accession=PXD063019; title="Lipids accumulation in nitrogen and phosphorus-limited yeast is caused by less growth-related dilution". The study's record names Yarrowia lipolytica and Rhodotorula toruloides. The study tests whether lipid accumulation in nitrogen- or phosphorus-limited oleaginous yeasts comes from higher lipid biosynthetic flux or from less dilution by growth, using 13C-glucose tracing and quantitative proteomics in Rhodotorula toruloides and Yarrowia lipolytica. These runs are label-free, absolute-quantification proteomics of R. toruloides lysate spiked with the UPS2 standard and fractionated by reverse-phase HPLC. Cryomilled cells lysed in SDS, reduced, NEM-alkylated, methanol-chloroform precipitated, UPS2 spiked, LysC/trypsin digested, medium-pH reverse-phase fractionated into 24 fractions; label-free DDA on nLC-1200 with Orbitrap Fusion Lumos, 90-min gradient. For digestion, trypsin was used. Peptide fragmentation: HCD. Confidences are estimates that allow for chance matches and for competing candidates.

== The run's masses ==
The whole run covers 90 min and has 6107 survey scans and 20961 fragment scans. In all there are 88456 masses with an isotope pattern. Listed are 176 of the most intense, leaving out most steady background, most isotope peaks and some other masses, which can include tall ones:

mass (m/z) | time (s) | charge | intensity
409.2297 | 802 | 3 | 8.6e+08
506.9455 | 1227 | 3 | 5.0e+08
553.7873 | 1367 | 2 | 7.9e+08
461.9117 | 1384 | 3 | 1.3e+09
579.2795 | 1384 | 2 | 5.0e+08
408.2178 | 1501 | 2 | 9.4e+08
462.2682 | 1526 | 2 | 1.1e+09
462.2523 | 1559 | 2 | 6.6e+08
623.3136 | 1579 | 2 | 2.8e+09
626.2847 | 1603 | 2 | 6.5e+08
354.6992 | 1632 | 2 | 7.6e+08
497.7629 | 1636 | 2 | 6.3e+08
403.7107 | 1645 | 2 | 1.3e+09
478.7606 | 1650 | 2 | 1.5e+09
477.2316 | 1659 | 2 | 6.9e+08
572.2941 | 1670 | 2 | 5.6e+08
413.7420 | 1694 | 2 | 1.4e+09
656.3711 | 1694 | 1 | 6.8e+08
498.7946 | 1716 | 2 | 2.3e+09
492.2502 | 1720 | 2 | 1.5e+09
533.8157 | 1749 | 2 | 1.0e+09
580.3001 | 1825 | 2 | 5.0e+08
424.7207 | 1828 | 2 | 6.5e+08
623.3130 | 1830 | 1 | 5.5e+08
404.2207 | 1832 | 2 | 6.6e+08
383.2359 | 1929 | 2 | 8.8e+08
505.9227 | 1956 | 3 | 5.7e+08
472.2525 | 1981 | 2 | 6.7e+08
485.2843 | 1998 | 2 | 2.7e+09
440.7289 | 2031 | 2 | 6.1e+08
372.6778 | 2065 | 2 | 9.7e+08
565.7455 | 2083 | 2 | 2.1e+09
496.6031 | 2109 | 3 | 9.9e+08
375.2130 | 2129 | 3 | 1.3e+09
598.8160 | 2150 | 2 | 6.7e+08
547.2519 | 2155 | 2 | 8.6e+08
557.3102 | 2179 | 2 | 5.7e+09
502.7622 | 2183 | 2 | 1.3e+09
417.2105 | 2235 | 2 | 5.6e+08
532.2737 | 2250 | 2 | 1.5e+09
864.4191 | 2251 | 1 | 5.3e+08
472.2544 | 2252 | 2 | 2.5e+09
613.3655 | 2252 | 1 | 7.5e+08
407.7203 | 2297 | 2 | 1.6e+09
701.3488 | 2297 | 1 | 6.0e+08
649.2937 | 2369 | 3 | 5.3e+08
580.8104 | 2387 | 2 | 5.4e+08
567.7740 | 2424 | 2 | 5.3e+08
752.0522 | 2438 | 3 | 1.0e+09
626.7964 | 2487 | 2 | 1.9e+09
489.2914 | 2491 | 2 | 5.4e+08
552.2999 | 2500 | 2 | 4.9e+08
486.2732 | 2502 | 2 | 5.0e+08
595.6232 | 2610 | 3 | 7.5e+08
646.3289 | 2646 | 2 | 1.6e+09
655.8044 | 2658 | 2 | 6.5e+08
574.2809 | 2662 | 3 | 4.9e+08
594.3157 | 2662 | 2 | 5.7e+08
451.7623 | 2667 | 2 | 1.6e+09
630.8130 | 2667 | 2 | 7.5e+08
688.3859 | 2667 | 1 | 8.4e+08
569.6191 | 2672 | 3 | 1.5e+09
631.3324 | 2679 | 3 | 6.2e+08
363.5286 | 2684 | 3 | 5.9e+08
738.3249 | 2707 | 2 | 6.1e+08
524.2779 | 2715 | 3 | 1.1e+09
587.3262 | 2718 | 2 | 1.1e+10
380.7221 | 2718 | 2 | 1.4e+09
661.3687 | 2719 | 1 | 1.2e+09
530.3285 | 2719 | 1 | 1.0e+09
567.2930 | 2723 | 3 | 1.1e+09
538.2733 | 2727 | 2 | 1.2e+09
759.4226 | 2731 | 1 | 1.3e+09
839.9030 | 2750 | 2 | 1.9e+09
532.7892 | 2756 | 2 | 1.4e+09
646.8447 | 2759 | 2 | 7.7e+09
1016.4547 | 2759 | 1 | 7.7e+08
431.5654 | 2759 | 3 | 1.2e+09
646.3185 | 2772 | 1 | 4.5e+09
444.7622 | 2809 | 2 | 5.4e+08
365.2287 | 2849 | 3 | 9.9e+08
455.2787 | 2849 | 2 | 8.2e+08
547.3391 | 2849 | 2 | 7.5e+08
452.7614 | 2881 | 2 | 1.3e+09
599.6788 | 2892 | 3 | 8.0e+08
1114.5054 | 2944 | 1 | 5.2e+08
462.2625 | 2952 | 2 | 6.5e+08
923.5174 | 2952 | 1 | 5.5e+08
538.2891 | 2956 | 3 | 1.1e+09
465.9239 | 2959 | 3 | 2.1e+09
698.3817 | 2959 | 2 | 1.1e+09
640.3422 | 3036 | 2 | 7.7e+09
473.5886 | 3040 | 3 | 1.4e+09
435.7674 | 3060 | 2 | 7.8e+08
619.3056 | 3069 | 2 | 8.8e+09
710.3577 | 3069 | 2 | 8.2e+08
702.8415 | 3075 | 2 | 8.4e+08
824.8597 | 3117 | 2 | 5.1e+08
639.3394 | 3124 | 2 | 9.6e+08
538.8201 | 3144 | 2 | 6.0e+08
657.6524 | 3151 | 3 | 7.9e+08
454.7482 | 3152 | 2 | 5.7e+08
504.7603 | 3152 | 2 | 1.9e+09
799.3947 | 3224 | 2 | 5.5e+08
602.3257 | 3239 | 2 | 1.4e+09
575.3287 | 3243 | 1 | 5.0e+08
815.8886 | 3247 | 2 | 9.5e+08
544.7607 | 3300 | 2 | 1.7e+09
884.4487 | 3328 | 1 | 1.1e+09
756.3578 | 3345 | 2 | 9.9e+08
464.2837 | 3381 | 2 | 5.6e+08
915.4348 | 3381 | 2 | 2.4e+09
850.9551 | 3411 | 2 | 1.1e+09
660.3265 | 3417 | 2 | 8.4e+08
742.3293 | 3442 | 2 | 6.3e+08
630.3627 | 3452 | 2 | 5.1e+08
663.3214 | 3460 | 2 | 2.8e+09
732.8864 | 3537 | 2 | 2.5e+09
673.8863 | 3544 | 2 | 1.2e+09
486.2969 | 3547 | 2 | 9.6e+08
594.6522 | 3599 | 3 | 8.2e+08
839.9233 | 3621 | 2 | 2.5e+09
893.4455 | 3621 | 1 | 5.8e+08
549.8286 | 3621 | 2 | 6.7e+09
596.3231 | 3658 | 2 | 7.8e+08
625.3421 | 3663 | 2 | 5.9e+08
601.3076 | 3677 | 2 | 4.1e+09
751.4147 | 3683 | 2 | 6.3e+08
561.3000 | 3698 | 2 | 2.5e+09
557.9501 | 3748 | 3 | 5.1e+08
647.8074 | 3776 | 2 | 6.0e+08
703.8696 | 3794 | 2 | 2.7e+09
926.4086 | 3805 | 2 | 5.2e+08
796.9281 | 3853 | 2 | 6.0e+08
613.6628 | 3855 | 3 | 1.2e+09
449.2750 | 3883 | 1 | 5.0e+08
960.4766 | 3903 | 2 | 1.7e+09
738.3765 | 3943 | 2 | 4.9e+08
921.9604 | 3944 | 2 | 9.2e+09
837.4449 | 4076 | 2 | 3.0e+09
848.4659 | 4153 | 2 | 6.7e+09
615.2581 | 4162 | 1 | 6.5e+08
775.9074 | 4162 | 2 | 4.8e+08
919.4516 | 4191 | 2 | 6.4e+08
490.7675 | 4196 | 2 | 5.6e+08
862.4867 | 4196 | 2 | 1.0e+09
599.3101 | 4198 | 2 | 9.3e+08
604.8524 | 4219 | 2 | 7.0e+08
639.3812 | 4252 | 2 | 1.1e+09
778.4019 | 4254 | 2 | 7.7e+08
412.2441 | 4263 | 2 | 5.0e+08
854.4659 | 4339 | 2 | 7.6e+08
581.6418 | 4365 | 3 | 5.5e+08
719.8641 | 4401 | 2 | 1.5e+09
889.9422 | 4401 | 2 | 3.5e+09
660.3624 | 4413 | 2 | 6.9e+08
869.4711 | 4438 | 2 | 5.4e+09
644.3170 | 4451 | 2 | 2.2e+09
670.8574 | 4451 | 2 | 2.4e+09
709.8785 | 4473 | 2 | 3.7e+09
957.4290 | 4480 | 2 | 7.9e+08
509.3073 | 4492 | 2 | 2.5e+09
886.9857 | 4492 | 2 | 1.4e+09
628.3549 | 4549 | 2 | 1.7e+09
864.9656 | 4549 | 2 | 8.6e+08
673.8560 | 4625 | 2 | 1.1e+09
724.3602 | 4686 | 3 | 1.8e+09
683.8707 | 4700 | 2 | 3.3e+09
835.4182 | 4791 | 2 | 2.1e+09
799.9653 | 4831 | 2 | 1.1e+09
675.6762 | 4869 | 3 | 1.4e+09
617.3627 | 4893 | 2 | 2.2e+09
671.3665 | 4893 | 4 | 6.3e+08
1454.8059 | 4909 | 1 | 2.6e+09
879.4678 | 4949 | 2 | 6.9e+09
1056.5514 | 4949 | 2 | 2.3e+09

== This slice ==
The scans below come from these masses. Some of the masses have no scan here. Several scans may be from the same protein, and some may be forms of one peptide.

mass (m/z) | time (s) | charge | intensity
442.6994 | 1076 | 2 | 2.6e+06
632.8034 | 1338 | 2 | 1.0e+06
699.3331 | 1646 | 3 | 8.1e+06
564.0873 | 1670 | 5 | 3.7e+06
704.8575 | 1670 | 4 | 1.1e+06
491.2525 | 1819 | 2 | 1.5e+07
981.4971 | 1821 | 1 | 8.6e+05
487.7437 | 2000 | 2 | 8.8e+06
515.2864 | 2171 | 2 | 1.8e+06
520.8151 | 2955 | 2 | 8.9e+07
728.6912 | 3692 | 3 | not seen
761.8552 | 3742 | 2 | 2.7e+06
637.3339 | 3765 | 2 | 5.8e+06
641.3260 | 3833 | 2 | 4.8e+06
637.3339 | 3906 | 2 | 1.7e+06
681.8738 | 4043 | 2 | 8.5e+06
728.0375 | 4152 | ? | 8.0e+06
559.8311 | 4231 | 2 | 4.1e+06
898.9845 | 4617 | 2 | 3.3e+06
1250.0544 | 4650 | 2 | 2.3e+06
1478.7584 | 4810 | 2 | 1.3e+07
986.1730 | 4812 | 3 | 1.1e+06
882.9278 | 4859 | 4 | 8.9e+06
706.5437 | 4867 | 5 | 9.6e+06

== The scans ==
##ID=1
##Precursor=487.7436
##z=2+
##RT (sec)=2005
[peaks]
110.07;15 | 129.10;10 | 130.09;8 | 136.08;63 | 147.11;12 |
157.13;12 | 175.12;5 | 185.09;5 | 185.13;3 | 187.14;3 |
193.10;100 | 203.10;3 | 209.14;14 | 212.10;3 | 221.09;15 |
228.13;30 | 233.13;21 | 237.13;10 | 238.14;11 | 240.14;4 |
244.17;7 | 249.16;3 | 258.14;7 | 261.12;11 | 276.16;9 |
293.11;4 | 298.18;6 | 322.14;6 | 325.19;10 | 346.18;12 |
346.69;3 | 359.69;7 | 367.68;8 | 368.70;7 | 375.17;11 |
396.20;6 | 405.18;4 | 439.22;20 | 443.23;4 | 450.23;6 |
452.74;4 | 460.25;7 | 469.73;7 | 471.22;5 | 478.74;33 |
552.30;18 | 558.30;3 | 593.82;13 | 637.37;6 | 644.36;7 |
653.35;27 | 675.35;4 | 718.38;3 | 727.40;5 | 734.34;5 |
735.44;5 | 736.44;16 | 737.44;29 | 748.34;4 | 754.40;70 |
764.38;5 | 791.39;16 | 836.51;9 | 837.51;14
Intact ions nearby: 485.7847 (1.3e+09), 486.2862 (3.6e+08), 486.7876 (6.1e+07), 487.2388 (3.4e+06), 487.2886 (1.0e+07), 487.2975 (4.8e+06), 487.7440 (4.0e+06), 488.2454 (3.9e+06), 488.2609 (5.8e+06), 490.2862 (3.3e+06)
Fragment annotation:
- a2, 193.10
- y6, 754.40
- imm Y, 136.08
- p-H2O++, 478.74
- y5, 653.35
- y3, 439.22
- y4, 552.30
- b2, 221.09
- y1, 147.11
- y1-H2O, 129.10
- y2, 276.16
- y1-NH3, 130.09
- y2-H2O, 258.14
- y6-H2O++, 368.70
- b3, 322.14
- y7-H2O++, 450.23
- internal TT-H2O, 185.09
- b4-H2O, 405.18
- internal YE, 293.11
- internal TT, 203.10
Best match: GYTTLYEK [confident, 98%]
Protein: Ribosomal RNA-processing protein 7 C-terminal domain-containing protein (FGENESH: predicted gene_17.140, A0A0K3CVS7)

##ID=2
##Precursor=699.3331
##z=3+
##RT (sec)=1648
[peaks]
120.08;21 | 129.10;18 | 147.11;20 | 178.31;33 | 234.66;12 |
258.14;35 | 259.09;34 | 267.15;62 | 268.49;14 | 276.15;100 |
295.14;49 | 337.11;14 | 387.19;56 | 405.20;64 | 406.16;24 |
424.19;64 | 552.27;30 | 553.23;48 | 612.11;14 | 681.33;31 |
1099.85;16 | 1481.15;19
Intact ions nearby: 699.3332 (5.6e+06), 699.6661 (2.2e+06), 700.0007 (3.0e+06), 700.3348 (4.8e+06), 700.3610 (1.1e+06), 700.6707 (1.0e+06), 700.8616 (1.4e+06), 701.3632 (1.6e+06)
Fragment annotation: none made
Best match: unknown

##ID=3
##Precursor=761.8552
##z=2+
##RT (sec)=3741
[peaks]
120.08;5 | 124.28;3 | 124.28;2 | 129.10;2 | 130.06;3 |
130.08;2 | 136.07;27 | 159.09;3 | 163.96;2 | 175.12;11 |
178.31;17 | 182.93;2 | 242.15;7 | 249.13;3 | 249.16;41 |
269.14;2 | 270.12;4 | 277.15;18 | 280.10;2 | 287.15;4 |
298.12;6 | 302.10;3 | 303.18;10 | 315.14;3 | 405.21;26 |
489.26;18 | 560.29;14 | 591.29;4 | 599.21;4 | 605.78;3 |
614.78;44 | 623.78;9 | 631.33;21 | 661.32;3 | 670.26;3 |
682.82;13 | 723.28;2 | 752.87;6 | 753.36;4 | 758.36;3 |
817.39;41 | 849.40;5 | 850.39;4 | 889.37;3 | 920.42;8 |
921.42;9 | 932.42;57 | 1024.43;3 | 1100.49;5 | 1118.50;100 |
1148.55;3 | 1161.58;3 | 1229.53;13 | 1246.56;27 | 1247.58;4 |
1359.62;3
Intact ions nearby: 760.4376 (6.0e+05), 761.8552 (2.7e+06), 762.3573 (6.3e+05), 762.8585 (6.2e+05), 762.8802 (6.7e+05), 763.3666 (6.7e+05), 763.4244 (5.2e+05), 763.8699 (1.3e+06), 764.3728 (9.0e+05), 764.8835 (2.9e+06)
Fragment annotation:
- y9, 1118.50
- y8, 932.42
- y10-H2O++, 614.78
- a2, 249.16
- y7, 817.39
- y10, 1246.56
- imm Y, 136.07
- b3, 405.21
- y5, 631.33
- y3, 489.26
- b2, 277.15
- y4, 560.29
- y10-NH3, 1229.53
- y1, 175.12
- y2, 303.18
- y10++, 623.78
- internal LQ, 242.15
- y9-H2O, 1100.49
- b4, 591.29
- internal QW-CO, 287.15
- internal QW, 315.14
- y11, 1359.62
- internal DGE, 302.10
- imm W, 159.09
Best match: YLQWDGEAAWQR [confident, 99%]
Protein: a variant or close relative of BY PROTMAP: gi|472581643|gb|EMS19371.1| zinc finger, PHD-type protein [Rhodosporidium toruloides NP11] (FGENESH: predicted gene_9.509, A0A0K3CKU7)

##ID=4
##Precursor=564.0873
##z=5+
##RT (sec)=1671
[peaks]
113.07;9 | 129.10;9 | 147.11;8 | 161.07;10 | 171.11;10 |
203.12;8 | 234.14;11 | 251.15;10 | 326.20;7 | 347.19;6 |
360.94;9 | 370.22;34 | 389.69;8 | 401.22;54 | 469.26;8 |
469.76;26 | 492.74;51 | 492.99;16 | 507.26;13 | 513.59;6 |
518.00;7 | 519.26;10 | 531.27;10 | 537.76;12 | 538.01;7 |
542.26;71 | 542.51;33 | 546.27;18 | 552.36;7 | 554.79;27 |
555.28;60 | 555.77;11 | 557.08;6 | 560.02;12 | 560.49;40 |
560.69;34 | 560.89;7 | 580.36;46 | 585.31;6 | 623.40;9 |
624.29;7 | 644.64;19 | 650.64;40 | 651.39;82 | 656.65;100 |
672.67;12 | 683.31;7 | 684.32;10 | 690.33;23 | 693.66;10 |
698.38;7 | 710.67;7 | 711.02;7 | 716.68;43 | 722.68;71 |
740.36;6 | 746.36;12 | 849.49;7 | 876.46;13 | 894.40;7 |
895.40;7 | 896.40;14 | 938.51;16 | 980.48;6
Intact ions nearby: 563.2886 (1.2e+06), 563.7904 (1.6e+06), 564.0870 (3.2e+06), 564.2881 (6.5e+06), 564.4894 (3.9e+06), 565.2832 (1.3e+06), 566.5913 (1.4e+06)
Fragment annotation:
- y17+++, 656.65
- b6, 651.39
- y19+++, 722.68
- y7++, 401.22
- b5, 580.36
- p-H2O^5, 560.49
- b3, 370.22
- p-NH3^5, 560.69
- y18+++, 690.33
- y9++, 507.26
- y20+++, 746.36
- b18+++, 672.67
- b4++, 234.14
- y13+++, 519.26
- a6, 623.40
- b6++, 326.20
- a5, 552.36
- y16+++, 624.29
- b8, 849.49
- p-NH3^5 iso1, 560.89
- y10++, 585.31
Best match: NRVPLAPTPAEDDRDRPDSRPAQSR [probable, 90%]
Protein: BY PROTMAP: gi|342319833|gb|EGU11779.1| Proteophosphoglycan ppg4 [Rhodotorula glutinis ATCC 204091] (FGENESH: predicted gene_4.169, A0A0K3CD74)

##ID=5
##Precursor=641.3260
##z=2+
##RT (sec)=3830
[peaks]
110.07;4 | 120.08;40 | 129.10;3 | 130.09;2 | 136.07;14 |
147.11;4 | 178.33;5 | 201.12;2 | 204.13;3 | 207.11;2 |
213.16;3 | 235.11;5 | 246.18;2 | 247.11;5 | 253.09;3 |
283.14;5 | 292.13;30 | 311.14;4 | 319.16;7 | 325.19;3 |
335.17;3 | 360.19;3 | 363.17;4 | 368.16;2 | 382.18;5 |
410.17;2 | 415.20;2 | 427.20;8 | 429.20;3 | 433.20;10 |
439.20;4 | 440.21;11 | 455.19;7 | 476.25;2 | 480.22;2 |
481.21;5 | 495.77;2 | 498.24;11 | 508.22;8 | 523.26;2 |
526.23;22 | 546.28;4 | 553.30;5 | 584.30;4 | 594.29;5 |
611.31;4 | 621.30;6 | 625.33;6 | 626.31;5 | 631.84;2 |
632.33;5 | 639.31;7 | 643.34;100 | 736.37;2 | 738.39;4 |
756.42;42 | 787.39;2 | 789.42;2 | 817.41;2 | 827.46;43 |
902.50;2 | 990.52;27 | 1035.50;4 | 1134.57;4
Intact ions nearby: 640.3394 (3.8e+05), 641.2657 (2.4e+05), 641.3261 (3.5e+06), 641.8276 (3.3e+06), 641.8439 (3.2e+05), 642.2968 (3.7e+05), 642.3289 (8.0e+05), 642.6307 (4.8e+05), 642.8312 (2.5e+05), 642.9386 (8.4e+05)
Fragment annotation:
- y6, 643.34
- y8, 827.46
- y7, 756.42
- imm F, 120.08
- b3, 292.13
- y9, 990.52
- b5, 526.23
- imm Y, 136.07
- a5, 498.24
- internal PLNN(deam), 440.21
- y4, 433.20
- b5-H2O, 508.22
- a4, 427.20
- y3, 319.16
- b6, 639.31
- b4, 455.19
- b6-H2O, 621.30
- internal FY-CO, 283.14
- internal YA, 235.11
- p-H2O++, 632.33
- internal FYA, 382.18
- y6-NH3, 626.31
- a6, 611.31
- internal GFYA, 439.20
- internal FY, 311.14
- y5, 546.28
- y1, 147.11
- internal PLN, 325.19
- y1-H2O, 129.10
- y2, 204.13
- y1-NH3, 130.09
- b7, 736.37
- internal GFY, 368.16
- internal YA-CO, 207.11
Best match: SGFYALPLNN(deam)GK [confident, 98%]
Protein: Ribosomal RNA-processing protein 7 C-terminal domain-containing protein (FGENESH: predicted gene_17.140, A0A0K3CVS7)

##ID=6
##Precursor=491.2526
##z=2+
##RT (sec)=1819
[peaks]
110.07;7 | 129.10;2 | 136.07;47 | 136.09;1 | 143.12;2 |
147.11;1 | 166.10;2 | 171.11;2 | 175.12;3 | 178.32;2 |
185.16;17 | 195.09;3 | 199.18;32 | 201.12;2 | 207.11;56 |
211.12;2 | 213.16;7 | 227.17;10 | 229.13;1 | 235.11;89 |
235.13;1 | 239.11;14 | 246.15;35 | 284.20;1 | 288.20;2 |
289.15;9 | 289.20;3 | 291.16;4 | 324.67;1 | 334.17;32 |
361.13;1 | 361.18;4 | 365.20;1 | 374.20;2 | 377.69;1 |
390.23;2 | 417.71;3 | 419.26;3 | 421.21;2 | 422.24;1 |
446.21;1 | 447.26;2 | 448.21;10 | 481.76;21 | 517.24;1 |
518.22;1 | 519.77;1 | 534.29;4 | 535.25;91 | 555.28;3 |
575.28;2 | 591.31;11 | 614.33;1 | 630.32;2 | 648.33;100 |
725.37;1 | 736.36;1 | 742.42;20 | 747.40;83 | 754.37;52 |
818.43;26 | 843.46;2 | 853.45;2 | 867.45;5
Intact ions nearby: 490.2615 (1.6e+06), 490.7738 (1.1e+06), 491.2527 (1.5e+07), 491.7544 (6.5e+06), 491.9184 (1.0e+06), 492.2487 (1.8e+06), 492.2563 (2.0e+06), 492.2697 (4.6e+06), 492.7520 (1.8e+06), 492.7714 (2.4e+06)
Fragment annotation:
- y6, 648.33
- y5, 535.25
- b2, 235.11
- y7, 747.40
- a2, 207.11
- imm Y, 136.07
- y2, 246.15
- b3, 334.17
- y8, 818.43
- internal VI-CO, 185.16
- y4, 448.21
- internal VI, 213.16
- y3, 361.18
- b5, 534.29
- y1, 175.12
- a4, 419.26
- y7++, 374.20
- internal AV-CO, 143.12
- y6-H2O, 630.32
- internal AV, 171.11
- b4, 447.26
- internal IS, 201.12
- y7-H2O++, 365.20
- internal AVI, 284.20
- y6++, 324.67
- b7, 736.36
- y5-H2O, 517.24
- y5-NH3, 518.22
- y2-NH3, 229.13
- internal SSDA, 361.13
Best match: YAVISSDAR [confident, 99%]
Protein: RHTO0S02e04346g1_1 (RHTO0S_02e04346g, A0A061AGA3)
Apparently also in the isolation window: IIYGGSVSGK, 2+, precursor 490.77. Ions: y1 147.11, b2 227.17, y3 291.16, b3 390.23, b6 591.31, y8 754.37, y9 867.45

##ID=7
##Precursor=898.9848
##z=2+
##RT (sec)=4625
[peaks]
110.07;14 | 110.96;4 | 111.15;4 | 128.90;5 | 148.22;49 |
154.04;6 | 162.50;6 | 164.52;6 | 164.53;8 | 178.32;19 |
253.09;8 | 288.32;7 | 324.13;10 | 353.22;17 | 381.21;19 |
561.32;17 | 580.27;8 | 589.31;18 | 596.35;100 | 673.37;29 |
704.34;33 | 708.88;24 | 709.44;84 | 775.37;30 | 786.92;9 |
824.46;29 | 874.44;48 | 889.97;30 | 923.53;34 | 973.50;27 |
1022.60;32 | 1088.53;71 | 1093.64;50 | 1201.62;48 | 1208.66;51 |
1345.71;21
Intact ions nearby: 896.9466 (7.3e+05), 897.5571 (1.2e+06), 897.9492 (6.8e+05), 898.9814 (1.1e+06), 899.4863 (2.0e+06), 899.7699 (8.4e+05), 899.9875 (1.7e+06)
Fragment annotation:
- y5, 596.35
- y6, 709.44
- b11, 1088.53
- y11, 1208.66
- y10, 1093.64
- b9, 874.44
- b12, 1201.62
- y8, 923.53
- b7, 704.34
- y9, 1022.60
- p-H2O++, 889.97
- b8, 775.37
- y12++, 673.37
- y7, 824.46
- b10, 973.50
- y13++, 708.88
- y12, 1345.71
- b4, 381.21
- b6, 589.31
- a4, 353.22
- a6, 561.32
- imm H, 110.07
- y15++, 786.92
- internal HD, 253.09
Best match: (pyro)-QLGVAHDAVVDLPPNLR [confident, 99%]
Protein: BY PROTMAP: gi|342319468|gb|EGU11416.1| Anaphase promoting complex subunit 1 [Rhodotorula glutinis ATCC 204091] (FGENESH: predicted gene_13.71, A0A0K3CPK3)

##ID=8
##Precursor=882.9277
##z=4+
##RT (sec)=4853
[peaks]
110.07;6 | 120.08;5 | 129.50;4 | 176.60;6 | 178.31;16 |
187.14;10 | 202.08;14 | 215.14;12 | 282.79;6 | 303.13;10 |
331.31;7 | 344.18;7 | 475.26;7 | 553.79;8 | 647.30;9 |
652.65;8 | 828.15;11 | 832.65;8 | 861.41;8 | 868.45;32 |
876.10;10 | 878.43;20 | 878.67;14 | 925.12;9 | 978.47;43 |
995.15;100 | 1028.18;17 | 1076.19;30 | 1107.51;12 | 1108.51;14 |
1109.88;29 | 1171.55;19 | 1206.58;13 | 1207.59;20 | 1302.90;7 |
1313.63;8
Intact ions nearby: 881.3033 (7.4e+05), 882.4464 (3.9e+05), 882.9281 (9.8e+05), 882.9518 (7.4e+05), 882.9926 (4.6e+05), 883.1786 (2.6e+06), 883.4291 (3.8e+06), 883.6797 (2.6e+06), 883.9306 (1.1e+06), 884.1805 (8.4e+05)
Fragment annotation:
- y25+++, 995.15
- y16++, 978.47
- y7, 868.45
- y28+++, 1076.19
- y29+++, 1109.88
- p-H2O++++, 878.43
- y20++, 1171.55
- y26+++, 1028.18
- p-NH3++++, 878.67
- b2, 202.08
- b3, 303.13
- y22+++, 876.10
- y23+++, 925.12
- y22++, 1313.63
- y9++, 553.79
- y16+++, 652.65
- y14++, 861.41
- imm H, 110.07
- imm F, 120.08
Best match: SNTGSVPLFHFSAVEPHSNLWDTHPTFTQFK [probable, 90%]
Protein: Ribosome production factor 2 homolog (RHTO0S_15e02916g, A0A061BD40)

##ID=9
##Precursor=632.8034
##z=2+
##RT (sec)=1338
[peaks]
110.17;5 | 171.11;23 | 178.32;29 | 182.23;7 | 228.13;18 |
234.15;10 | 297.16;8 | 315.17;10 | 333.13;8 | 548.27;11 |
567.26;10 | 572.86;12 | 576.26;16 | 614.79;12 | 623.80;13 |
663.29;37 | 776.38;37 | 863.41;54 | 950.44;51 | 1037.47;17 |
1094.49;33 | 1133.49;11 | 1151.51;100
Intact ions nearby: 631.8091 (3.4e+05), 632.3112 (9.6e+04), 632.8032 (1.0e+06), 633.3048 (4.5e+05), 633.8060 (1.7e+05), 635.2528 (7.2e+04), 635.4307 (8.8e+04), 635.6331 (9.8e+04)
Fragment annotation:
- y12, 1151.51
- y8, 863.41
- y9, 950.44
- y6, 663.29
- y7, 776.38
- y11, 1094.49
- b2, 171.11
- b3, 228.13
- y10, 1037.47
- y12++, 576.26
- p-H2O++, 623.80
- y5, 548.27
- b4, 315.17
- y12-H2O++, 567.26
- y2, 234.15
- b4-H2O, 297.16
Best match: IGGSSSLDDQASK [confident, 99%]
Protein: Ribosome production factor 2 homolog (RHTO0S_15e02916g, A0A061BD40)

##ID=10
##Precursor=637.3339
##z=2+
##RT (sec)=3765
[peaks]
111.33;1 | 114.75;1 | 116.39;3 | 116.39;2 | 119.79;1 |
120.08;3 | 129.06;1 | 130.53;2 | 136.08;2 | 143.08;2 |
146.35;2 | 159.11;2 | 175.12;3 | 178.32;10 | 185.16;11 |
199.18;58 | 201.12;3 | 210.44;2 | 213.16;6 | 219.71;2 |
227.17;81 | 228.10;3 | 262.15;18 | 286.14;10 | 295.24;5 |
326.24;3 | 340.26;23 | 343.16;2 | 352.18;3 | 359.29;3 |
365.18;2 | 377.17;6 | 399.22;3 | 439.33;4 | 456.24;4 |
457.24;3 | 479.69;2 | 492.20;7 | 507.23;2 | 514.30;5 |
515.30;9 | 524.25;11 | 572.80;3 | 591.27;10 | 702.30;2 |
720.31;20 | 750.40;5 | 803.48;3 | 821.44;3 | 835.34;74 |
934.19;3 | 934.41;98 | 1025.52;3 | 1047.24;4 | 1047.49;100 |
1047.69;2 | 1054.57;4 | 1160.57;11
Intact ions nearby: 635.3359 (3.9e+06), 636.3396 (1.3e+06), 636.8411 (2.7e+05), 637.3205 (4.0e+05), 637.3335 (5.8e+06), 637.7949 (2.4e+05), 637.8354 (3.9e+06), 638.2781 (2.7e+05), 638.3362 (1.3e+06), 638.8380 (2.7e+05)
Fragment annotation:
- y9, 1047.49
- y8, 934.41
- b2, 227.17
- y7, 835.34
- a2, 199.18
- b3, 340.26
- y6, 720.31
- y2, 262.15
- internal IV-CO, 185.16
- y9++, 524.25
- y10, 1160.57
- y5, 591.27
- y4, 492.20
- y3, 377.17
- internal IV, 213.16
- b4, 439.33
- y1, 175.12
- internal LIV, 326.24
- y6-H2O, 702.30
Best match: ILIVDEVDDSR [confident, 99%]
Protein: Xanthine phosphoribosyltransferase (Rt10032_c01g0081, A0A511K9B5)

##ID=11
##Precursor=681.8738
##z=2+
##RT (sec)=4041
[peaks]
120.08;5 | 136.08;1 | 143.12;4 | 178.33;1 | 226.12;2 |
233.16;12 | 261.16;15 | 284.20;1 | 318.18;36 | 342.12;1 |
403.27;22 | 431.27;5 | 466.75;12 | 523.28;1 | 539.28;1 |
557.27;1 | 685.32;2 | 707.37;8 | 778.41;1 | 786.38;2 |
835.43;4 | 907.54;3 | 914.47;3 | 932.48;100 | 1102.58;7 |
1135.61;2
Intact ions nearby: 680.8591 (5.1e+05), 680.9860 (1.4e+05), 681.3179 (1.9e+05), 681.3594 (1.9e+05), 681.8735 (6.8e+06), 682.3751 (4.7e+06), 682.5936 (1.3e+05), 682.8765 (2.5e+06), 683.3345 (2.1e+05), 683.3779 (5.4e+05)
Fragment annotation:
- y10, 932.48
- b3, 318.18
- a4, 403.27
- b2, 261.16
- y10++, 466.75
- a2, 233.16
- y7, 707.37
- y12, 1102.58
- b4, 431.27
- imm F, 120.08
- y9, 835.43
- y10-H2O, 914.47
- internal PGA, 226.12
- y5, 539.28
- internal PGAPAY, 557.27
- y8, 778.41
- imm Y, 136.08
- internal LGI, 284.20
- y11++, 523.28
Best match: FLGIPGAPAYGATK [confident, 99%]
Protein: Short-chain dehydrogenase/reductase SDR family protein (FGENESH: predicted gene_1.637, A0A0K3CCB9)

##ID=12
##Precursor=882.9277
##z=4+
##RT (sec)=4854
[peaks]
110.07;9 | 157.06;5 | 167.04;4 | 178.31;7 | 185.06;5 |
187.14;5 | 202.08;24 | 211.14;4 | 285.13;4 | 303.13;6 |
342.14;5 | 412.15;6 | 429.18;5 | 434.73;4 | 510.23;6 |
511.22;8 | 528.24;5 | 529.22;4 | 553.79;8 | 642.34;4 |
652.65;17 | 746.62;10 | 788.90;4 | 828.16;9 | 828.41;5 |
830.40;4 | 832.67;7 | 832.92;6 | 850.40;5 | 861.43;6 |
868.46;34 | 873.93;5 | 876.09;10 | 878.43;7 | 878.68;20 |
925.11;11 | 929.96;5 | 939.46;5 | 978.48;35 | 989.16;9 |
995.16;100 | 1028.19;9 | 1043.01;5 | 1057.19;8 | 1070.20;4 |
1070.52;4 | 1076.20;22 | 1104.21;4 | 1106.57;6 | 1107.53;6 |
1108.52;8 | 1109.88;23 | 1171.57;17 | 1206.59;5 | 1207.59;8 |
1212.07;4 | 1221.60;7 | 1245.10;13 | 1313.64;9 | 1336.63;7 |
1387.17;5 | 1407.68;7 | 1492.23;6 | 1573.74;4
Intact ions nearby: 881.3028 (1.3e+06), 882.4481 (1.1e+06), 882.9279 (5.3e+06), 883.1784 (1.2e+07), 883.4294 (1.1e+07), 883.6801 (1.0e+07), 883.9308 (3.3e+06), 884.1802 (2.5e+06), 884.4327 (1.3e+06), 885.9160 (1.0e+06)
Same precursor as scan 8 and at about the same time. Recurring here: scan 8's y20++, y22++, y22+++, y23+++, y25+++, y26+++, y28+++ and y29+++.
Fragment annotation:
- y25+++, 995.16
- y16++, 978.48
- y7, 868.46
- b2, 202.08
- y29+++, 1109.88
- y28+++, 1076.20
- p-NH3++++, 878.68
- y16+++, 652.65
- y20++, 1171.57
- y21++, 1245.10
- y23+++, 925.11
- y22+++, 876.09
- y22++, 1313.64
- imm H, 110.07
- y26+++, 1028.19
- y9++, 553.79
- y27+++, 1057.19
- y29++++, 832.67
- y10, 1221.60
- p-H2O++++, 878.43
- y11, 1407.68
- b3, 303.13
- y14++, 861.43
- y25++, 1492.23
- y9, 1106.57
- y29++++ iso1, 832.92
- b2-NH3, 185.06
- y23++, 1387.17
- b6-H2O, 528.24
- b5-H2O, 429.18
- y17++, 1043.01
- y15++, 929.96
- b4-H2O, 342.14
- y7++, 434.73
- internal FH, 285.13
- y21+++, 830.40
- internal PLFHF, 642.34
- b6-NH3, 529.22
- internal PL, 211.14
- b22++, 1212.07
Best match: SNTGSVPLFHFSAVEPHSNLWDTHPTFTQFK [confident, 99%]
Protein: Ribosome production factor 2 homolog (RHTO0S_15e02916g, A0A061BD40)

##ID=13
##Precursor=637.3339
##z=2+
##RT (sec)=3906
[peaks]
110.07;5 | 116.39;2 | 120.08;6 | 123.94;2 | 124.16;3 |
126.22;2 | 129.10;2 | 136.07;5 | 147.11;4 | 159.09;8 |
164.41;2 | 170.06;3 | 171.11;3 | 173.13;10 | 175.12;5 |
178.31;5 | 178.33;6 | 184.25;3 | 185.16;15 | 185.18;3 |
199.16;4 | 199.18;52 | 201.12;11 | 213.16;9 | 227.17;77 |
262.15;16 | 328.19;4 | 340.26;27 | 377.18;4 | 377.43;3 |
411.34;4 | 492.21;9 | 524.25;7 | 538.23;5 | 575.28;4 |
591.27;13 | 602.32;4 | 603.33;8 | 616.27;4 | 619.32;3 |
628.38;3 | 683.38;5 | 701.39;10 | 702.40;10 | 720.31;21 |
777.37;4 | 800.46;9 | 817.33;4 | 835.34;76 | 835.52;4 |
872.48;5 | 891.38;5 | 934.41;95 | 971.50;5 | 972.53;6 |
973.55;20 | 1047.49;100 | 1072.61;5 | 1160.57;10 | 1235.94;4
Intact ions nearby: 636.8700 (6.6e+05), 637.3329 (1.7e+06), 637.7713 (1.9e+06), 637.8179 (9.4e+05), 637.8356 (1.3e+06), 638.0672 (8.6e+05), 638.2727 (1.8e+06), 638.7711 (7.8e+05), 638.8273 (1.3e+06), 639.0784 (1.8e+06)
Same precursor as scan 10, but 2 min later. Shared peaks include scan 10's y4, y5, y6, y7, y8, y9, y9++ and y10.
Fragment annotation:
- y9, 1047.49
- y8, 934.41
- b2, 227.17
- y7, 835.34
- a2, 199.18
- b3, 340.26
- y6, 720.31
- y2, 262.15
- internal IV-CO, 185.16
- y5, 591.27
- y10, 1160.57
- internal IV, 213.16
- y4, 492.21
- y9++, 524.25
- y1, 175.12
- y3, 377.18
- internal IVD, 328.19
- y7-H2O, 817.33
Best match: ILIVDEVDDSR [confident, 99%]
Protein: Xanthine phosphoribosyltransferase (Rt10032_c01g0081, A0A511K9B5)

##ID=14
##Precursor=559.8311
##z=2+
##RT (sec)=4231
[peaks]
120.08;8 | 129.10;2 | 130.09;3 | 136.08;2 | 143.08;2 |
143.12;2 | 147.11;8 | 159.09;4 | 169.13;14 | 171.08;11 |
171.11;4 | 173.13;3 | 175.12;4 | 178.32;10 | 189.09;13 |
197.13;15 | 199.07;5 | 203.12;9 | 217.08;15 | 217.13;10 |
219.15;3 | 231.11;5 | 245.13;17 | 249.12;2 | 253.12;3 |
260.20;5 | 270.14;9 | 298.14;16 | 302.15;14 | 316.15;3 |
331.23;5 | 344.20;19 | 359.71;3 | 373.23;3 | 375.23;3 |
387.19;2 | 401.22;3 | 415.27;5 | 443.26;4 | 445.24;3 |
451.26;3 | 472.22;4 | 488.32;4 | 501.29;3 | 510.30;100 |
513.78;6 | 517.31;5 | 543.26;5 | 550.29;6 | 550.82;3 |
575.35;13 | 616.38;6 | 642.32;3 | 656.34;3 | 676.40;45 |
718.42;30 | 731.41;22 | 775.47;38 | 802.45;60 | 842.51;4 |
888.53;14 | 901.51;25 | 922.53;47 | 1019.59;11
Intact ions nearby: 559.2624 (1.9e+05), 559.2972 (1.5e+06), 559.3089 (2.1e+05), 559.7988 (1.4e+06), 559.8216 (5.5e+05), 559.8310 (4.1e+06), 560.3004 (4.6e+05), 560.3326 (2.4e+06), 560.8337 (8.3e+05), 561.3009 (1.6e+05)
Fragment annotation:
- y9++, 510.30
- y8, 922.53
- y6, 676.40
- y7, 775.47
- b3, 344.20
- internal PF, 245.13
- b2, 197.13
- a2, 169.13
- y5, 575.35
- internal TS, 189.09
- internal TS-H2O, 171.08
- y9, 1019.59
- internal PF-CO, 217.13
- imm F, 120.08
- a4, 415.27
- b4, 443.26
- y4, 488.32
- y1, 175.12
- y9-H2O++, 501.29
- y3, 375.23
- internal PFVT, 445.24
Best match: VPFVTSISLR [confident, 99%]
Protein: BY PROTMAP: gi|472586307|gb|EMS23835.1| RNA exonuclease 1 [Rhodosporidium toruloides NP11] gi|647397606|emb|CDR40775.1| RHTO0S05e07140g1_1 [Rhodosporidium toruloides] (FGENESH: predicted gene_12.153, A0A0K3CN62)

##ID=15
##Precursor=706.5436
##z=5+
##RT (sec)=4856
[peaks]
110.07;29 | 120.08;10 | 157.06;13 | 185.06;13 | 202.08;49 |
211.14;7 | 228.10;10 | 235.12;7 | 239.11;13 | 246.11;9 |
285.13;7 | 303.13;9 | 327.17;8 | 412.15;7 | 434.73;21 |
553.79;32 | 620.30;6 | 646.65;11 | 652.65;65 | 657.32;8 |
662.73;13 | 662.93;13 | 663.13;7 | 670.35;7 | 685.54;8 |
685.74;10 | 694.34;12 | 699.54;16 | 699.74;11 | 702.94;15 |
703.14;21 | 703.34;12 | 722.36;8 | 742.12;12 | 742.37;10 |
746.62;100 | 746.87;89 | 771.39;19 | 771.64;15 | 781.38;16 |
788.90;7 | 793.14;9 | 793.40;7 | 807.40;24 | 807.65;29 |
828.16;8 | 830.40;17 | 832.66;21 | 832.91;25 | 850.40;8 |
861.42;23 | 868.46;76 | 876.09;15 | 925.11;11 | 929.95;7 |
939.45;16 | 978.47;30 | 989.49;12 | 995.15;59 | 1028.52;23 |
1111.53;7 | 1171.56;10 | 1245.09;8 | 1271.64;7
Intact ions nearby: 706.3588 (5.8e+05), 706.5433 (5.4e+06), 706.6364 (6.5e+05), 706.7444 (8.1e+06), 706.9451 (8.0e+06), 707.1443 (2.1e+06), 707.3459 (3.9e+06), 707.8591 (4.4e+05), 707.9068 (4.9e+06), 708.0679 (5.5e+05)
Same neutral mass as scan 8, at another charge and at about the same time. Shared peaks include scan 8's y9++, y14++, y16++, y16+++, y20++, y22+++, y23+++ and y25+++.
Fragment annotation:
- y7, 868.46
- y16+++, 652.65
- y25+++, 995.15
- b2, 202.08
- y9++, 553.79
- y16++, 978.47
- imm H, 110.07
- y14++, 861.42
- p-NH3^5, 703.14
- y7++, 434.73
- y21+++, 830.40
- b18-NH3++, 939.45
- y20+++, 781.38
- y22+++, 876.09
- p-H2O^5, 702.94
- b2-NH3, 185.06
- internal TH, 239.11
- p-NH3^5 iso1, 703.34
- y23+++, 925.11
- internal TGS-H2O, 228.10
- imm F, 120.08
- y20++, 1171.56
- internal TGS, 246.11
- b3, 303.13
- y21++, 1245.09
- y5-NH3++, 327.17
- internal PH, 235.12
- internal FH, 285.13
- y15++, 929.95
- internal PL, 211.14
- y5, 670.35
- y15+++, 620.30
Best match: SNTGSVPLFHFSAVEPHSNLWDTHPTFTQFK [probable, 90%]
Protein: Ribosome production factor 2 homolog (RHTO0S_15e02916g, A0A061BD40)

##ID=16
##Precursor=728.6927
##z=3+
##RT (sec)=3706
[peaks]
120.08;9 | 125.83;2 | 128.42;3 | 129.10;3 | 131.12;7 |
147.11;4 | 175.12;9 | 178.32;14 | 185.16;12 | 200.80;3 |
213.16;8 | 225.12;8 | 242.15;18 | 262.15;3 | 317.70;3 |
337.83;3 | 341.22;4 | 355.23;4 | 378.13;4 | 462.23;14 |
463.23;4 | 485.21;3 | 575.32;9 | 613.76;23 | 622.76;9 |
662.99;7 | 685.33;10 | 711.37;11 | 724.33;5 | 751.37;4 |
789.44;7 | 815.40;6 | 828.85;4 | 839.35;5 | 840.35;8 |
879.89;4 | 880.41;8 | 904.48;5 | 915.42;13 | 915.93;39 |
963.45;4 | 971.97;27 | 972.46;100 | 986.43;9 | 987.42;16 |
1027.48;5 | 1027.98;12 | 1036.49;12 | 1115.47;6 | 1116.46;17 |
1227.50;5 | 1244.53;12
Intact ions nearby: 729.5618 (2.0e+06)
Fragment annotation: none made
Best match: unknown

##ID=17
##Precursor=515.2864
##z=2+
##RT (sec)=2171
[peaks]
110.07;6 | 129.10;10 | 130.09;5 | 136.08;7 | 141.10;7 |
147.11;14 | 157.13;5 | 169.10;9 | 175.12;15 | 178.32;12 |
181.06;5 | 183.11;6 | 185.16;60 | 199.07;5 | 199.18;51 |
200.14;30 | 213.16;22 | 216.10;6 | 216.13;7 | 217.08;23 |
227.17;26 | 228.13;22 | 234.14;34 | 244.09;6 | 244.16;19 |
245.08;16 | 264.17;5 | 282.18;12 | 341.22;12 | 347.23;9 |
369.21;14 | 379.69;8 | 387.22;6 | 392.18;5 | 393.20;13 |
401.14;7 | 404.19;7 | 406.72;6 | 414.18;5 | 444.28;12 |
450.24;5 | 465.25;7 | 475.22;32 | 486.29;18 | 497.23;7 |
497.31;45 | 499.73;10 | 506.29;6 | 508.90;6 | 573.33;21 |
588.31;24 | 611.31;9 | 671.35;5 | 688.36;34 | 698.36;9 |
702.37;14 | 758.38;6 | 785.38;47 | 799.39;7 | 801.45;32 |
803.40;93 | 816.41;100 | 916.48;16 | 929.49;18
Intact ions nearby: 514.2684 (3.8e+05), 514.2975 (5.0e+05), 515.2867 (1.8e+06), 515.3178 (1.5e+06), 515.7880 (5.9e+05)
Fragment annotation:
- y7, 803.40
- a2, 199.18
- y7-H2O, 785.38
- y4, 475.22
- b2, 227.17
- y5, 588.31
- y8, 916.48
- y1, 175.12
- y7-H2O++, 393.20
- b3, 341.22
- y3, 404.19
- p-H2O++, 506.29
- y6-H2O, 671.35
- y8-NH3++, 450.24
Best match: ILNTLANDR [probable, 95%]
Protein: BY PROTMAP: gi|472581643|gb|EMS19371.1| zinc finger, PHD-type protein [Rhodosporidium toruloides NP11] (FGENESH: predicted gene_9.509, A0A0K3CKU7)
Apparently also in the isolation window: VLNESPLEK, 2+, precursor 514.78. Ions: y1 147.11, b2 213.16, y4 486.29, y5 573.33, y6 702.37, y7 816.41, y8 929.49

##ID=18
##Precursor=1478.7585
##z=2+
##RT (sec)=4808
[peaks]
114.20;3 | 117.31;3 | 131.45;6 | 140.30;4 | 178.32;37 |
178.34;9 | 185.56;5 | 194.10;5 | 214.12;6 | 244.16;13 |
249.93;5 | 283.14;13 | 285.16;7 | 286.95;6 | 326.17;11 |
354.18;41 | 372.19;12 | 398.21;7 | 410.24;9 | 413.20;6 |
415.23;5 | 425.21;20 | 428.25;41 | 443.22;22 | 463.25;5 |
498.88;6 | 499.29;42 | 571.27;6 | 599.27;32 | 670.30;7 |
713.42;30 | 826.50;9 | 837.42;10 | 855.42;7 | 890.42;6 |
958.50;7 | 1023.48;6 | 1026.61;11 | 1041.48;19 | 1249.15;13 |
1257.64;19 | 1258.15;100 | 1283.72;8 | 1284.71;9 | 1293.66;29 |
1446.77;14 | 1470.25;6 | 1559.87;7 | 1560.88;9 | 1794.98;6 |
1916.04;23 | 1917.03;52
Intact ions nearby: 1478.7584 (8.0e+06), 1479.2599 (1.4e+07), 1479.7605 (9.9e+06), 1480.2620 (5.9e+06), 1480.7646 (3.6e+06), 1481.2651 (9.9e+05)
Fragment annotation:
- y18 iso1, 1917.03
- y5, 499.29
- y4, 428.25
- b5-H2O, 354.18
- internal PVESGE, 599.27
- y7, 713.42
- y18, 1916.04
- b6, 443.22
- b6-H2O, 425.21
- y24++, 1257.64
- b12, 1041.48
- y13, 1446.77
- y24-NH3++, 1249.15
- y2, 244.16
- b5, 372.19
- internal PVE, 326.17
- y10, 1026.61
- b10-H2O, 837.42
- y8, 826.50
- y4-H2O, 410.24
- y14 iso1, 1560.88
- y12, 1283.72
- y14, 1559.87
- b10, 855.42
- b4, 285.16
- b3, 214.12
- p-NH3++, 1470.25
- b12-H2O, 1023.48
- internal PVES, 413.20
Best match: AAAASAPVESGEPSTALYEQSLITLAPSPK [confident, 99%]
Protein: Elongation factor Ts, mitochondrial (FGENESH: predicted gene_17.84, A0A0K3CS77)

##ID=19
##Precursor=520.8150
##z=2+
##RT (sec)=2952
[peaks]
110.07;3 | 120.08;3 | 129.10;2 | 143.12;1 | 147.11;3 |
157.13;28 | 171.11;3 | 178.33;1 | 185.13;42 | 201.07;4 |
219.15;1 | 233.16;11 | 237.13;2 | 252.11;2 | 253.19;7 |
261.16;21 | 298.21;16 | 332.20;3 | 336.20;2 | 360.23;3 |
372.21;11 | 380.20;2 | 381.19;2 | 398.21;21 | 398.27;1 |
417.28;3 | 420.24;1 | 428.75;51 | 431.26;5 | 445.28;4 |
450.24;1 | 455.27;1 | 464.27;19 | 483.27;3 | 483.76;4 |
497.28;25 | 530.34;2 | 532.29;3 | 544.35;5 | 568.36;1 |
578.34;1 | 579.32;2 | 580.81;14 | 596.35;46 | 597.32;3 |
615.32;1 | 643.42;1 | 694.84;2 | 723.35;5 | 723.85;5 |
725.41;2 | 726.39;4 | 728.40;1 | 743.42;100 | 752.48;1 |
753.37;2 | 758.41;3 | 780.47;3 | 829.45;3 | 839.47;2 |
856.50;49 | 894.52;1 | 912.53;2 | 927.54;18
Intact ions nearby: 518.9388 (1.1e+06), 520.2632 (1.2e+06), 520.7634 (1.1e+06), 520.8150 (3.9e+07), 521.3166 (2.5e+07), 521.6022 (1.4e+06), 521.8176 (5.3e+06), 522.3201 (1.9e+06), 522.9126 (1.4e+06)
Fragment annotation:
- y6, 743.42
- y7++, 428.75
- y7, 856.50
- y5, 596.35
- b2, 185.13
- a2, 157.13
- y4, 497.28
- y3, 398.21
- y2, 261.16
- y8++, 464.27
- y8, 927.54
- b3, 298.21
- y6++, 372.21
- internal AIFV, 431.26
- b5, 544.35
- b4, 445.28
- y6-NH3, 726.39
- imm F, 120.08
- internal FVVH, 483.27
- internal AIF, 332.20
- b7, 780.47
- a4, 417.28
- internal IFV, 360.23
- y1, 147.11
- imm H, 110.07
- y5-NH3, 579.32
- y7-NH3, 839.47
- internal VVH, 336.20
- internal VH, 237.13
- internal HN, 252.11
- y3-NH3, 381.19
- y1-H2O, 129.10
- y3-H2O, 380.20
- b6, 643.42
- a7, 752.48
- y7-NH3++, 420.24
- b8, 894.52
- internal VVHN, 450.24
Best match: LAIFVVHNK [confident, 99%]
Protein: Xanthine phosphoribosyltransferase (Rt10032_c01g0081, A0A511K9B5)

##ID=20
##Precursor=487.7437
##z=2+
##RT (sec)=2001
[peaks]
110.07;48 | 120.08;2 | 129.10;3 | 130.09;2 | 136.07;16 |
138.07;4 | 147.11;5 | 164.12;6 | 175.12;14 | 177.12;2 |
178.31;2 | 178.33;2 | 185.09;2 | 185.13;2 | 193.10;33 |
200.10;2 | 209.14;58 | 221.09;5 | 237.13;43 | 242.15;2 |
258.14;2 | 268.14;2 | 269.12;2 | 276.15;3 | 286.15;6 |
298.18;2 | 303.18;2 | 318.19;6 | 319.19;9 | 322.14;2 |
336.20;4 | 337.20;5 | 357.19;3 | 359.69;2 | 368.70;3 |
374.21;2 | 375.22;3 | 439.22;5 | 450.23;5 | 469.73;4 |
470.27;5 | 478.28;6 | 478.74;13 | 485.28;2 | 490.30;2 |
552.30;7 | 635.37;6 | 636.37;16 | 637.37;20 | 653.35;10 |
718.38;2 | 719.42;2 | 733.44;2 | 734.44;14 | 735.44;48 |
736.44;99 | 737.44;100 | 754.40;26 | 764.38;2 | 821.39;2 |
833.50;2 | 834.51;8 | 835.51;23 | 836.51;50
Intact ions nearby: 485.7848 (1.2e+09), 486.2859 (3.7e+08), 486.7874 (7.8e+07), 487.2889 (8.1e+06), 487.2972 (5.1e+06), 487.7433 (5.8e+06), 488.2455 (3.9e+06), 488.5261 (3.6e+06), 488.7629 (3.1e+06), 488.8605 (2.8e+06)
The same precursor as scan 1 and at about the same time. Shared peaks include scan 1's b2, b3, y1, y2, y3, y4, y5 and y6.
Fragment annotation:
- a2, 193.10
- y6, 754.40
- imm Y, 136.07
- p-H2O++, 478.74
- y5, 653.35
- y4, 552.30
- y3, 439.22
- y7-H2O++, 450.23
- y1, 147.11
- b2, 221.09
- y1-H2O, 129.10
- y6-H2O++, 368.70
- y2, 276.15
- y1-NH3, 130.09
- y4-NH3++, 268.14
- b3, 322.14
- y2-H2O, 258.14
Best match: GYTTLYEK [probable, 90%]
Protein: Ribosomal RNA-processing protein 7 C-terminal domain-containing protein (FGENESH: predicted gene_17.140, A0A0K3CVS7)

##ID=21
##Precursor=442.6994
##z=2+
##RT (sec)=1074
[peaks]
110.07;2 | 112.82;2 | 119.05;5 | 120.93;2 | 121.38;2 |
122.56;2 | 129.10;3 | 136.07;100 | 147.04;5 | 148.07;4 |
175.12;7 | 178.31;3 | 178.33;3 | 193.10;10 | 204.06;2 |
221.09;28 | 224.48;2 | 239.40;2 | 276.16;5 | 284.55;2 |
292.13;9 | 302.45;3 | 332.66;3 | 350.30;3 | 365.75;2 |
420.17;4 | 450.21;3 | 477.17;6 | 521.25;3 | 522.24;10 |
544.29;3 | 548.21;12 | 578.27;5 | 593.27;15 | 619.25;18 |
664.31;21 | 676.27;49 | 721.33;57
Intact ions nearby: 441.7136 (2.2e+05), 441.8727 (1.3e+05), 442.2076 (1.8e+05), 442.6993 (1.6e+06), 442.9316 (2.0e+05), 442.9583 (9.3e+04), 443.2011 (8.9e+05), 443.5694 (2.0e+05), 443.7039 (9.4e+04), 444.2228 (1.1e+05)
Fragment annotation:
- imm Y, 136.07
- y6, 721.33
- y5, 593.27
- y4, 522.24
- b2, 292.13
- y1, 175.12
Best match: YQAEM(ox)AR [possible, 55%]
Protein: Ribosomal RNA-processing protein 7 C-terminal domain-containing protein (FGENESH: predicted gene_17.140, A0A0K3CVS7), if the peptide is right

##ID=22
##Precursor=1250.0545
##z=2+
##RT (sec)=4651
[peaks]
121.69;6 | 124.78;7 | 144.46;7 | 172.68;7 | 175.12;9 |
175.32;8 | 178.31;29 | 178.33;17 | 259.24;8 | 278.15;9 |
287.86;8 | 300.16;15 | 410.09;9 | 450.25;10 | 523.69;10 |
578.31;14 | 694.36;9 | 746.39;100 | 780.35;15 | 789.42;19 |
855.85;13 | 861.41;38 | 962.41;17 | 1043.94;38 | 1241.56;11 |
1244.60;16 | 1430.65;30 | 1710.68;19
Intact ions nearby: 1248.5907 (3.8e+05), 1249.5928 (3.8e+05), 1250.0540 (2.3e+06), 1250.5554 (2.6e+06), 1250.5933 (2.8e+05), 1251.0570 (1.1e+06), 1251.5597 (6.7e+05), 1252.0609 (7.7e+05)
Fragment annotation:
- y6, 746.39
- y16++, 1043.94
- y7, 861.41
- y11, 1430.65
- b7, 789.42
- y13, 1710.68
- y15++, 962.41
- y10, 1244.60
- b3, 300.16
- y12++, 780.35
- y4, 578.31
- y13++, 855.85
- p-NH3++, 1241.56
- y3, 450.25
- y1, 175.12
Best match: LDAIYNVC(triox)EWHM(ox)VDPAQQFR [likely, 75%]; or LDAIYNVC(triox)EWH(ox)MVDPAQQFR [unlikely, 10%]
Too few site-determining ions to place the modification firmly.
Protein: BY PROTMAP: gi|472581643|gb|EMS19371.1| zinc finger, PHD-type protein [Rhodosporidium toruloides NP11] (FGENESH: predicted gene_9.509, A0A0K3CKU7)

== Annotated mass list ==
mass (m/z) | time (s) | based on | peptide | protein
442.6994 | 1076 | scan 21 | YQAEM(ox)AR (uncertain) | Ribosomal RNA-processing protein 7 C-terminal domain-containing protein (A0A0K3CVS7), if the peptide is right
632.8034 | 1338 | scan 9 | IGGSSSLDDQASK | Ribosome production factor 2 homolog (A0A061BD40)
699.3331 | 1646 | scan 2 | unknown | -
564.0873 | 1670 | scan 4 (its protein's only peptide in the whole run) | NRVPLAPTPAEDDRDRPDSRPAQSR | BY PROTMAP: gi|342319833|gb|EGU11779.1| Proteophosphoglycan ppg4 [Rhodotorula glutinis ATCC 204091] (A0A0K3CD74) (rests on one peptide)
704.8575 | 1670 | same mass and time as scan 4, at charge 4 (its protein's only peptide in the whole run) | NRVPLAPTPAEDDRDRPDSRPAQSR | BY PROTMAP: gi|342319833|gb|EGU11779.1| Proteophosphoglycan ppg4 [Rhodotorula glutinis ATCC 204091] (A0A0K3CD74) (rests on one peptide)
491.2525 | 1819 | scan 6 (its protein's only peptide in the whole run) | YAVISSDAR | RHTO0S02e04346g1_1 (A0A061AGA3) (rests on one peptide)
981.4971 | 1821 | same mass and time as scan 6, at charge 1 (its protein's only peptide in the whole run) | YAVISSDAR | RHTO0S02e04346g1_1 (A0A061AGA3) (rests on one peptide)
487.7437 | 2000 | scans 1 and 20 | GYTTLYEK | Ribosomal RNA-processing protein 7 C-terminal domain-containing protein (A0A0K3CVS7)
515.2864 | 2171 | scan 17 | ILNTLANDR | BY PROTMAP: gi|472581643|gb|EMS19371.1| zinc finger, PHD-type protein [Rhodosporidium toruloides NP11] (A0A0K3CKU7)
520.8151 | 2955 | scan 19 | LAIFVVHNK | Xanthine phosphoribosyltransferase (A0A511K9B5)
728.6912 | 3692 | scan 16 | unknown | -
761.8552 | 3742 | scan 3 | YLQWDGEAAWQR | a variant or close relative of BY PROTMAP: gi|472581643|gb|EMS19371.1| zinc finger, PHD-type protein [Rhodosporidium toruloides NP11] (A0A0K3CKU7)
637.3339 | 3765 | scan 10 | ILIVDEVDDSR | Xanthine phosphoribosyltransferase (A0A511K9B5)
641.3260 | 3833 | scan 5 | SGFYALPLNN(deam)GK | Ribosomal RNA-processing protein 7 C-terminal domain-containing protein (A0A0K3CVS7)
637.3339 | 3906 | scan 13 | ILIVDEVDDSR | Xanthine phosphoribosyltransferase (A0A511K9B5)
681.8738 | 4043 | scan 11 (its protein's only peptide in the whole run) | FLGIPGAPAYGATK | Short-chain dehydrogenase/reductase SDR family protein (A0A0K3CCB9) (rests on one peptide)
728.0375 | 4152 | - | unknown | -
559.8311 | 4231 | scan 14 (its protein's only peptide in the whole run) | VPFVTSISLR | BY PROTMAP: gi|472586307|gb|EMS23835.1| RNA exonuclease 1 [Rhodosporidium toruloides NP11] gi|647397606|emb|CDR40775.1| RHTO0S05e07140g1_1 [Rhodosporidium toruloides] (A0A0K3CN62) (rests on one peptide)
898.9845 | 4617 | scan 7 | (pyro)-QLGVAHDAVVDLPPNLR | BY PROTMAP: gi|342319468|gb|EGU11416.1| Anaphase promoting complex subunit 1 [Rhodotorula glutinis ATCC 204091] (A0A0K3CPK3)
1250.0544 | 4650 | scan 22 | LDAIYNVC(triox)EWHM(ox)VDPAQQFR (site uncertain) | BY PROTMAP: gi|472581643|gb|EMS19371.1| zinc finger, PHD-type protein [Rhodosporidium toruloides NP11] (A0A0K3CKU7)
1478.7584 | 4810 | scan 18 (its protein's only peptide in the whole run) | AAAASAPVESGEPSTALYEQSLITLAPSPK | Elongation factor Ts, mitochondrial (A0A0K3CS77) (rests on one peptide)
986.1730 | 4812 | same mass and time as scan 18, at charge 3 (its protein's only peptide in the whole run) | AAAASAPVESGEPSTALYEQSLITLAPSPK | Elongation factor Ts, mitochondrial (A0A0K3CS77) (rests on one peptide)
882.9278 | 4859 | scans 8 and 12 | SNTGSVPLFHFSAVEPHSNLWDTHPTFTQFK | Ribosome production factor 2 homolog (A0A061BD40)
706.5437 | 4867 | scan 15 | SNTGSVPLFHFSAVEPHSNLWDTHPTFTQFK | Ribosome production factor 2 homolog (A0A061BD40)

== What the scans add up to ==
- Scans 1, 5 and 20: 2 peptides of Ribosomal RNA-processing protein 7 C-terminal domain-containing protein (FGENESH: predicted gene_17.140, A0A0K3CVS7). These scans cover residues 18-29 and 96-103 of its 386 residues. Scan 21 may belong here too.
- Scans 3, 17 and 22: 3 peptides of BY PROTMAP: gi|472581643|gb|EMS19371.1| zinc finger, PHD-type protein [Rhodosporidium toruloides NP11] (FGENESH: predicted gene_9.509, A0A0K3CKU7) or of its close relatives.
- Scans 8, 9, 12 and 15: 2 peptides of Ribosome production factor 2 homolog (RHTO0S_15e02916g, A0A061BD40). These scans cover residues 137-167 and 195-207 of its 372 residues.
- Scans 10, 13 and 19: 2 peptides of Xanthine phosphoribosyltransferase (Rt10032_c01g0081, A0A511K9B5). These scans cover residues 126-136 and 170-178 of its 236 residues.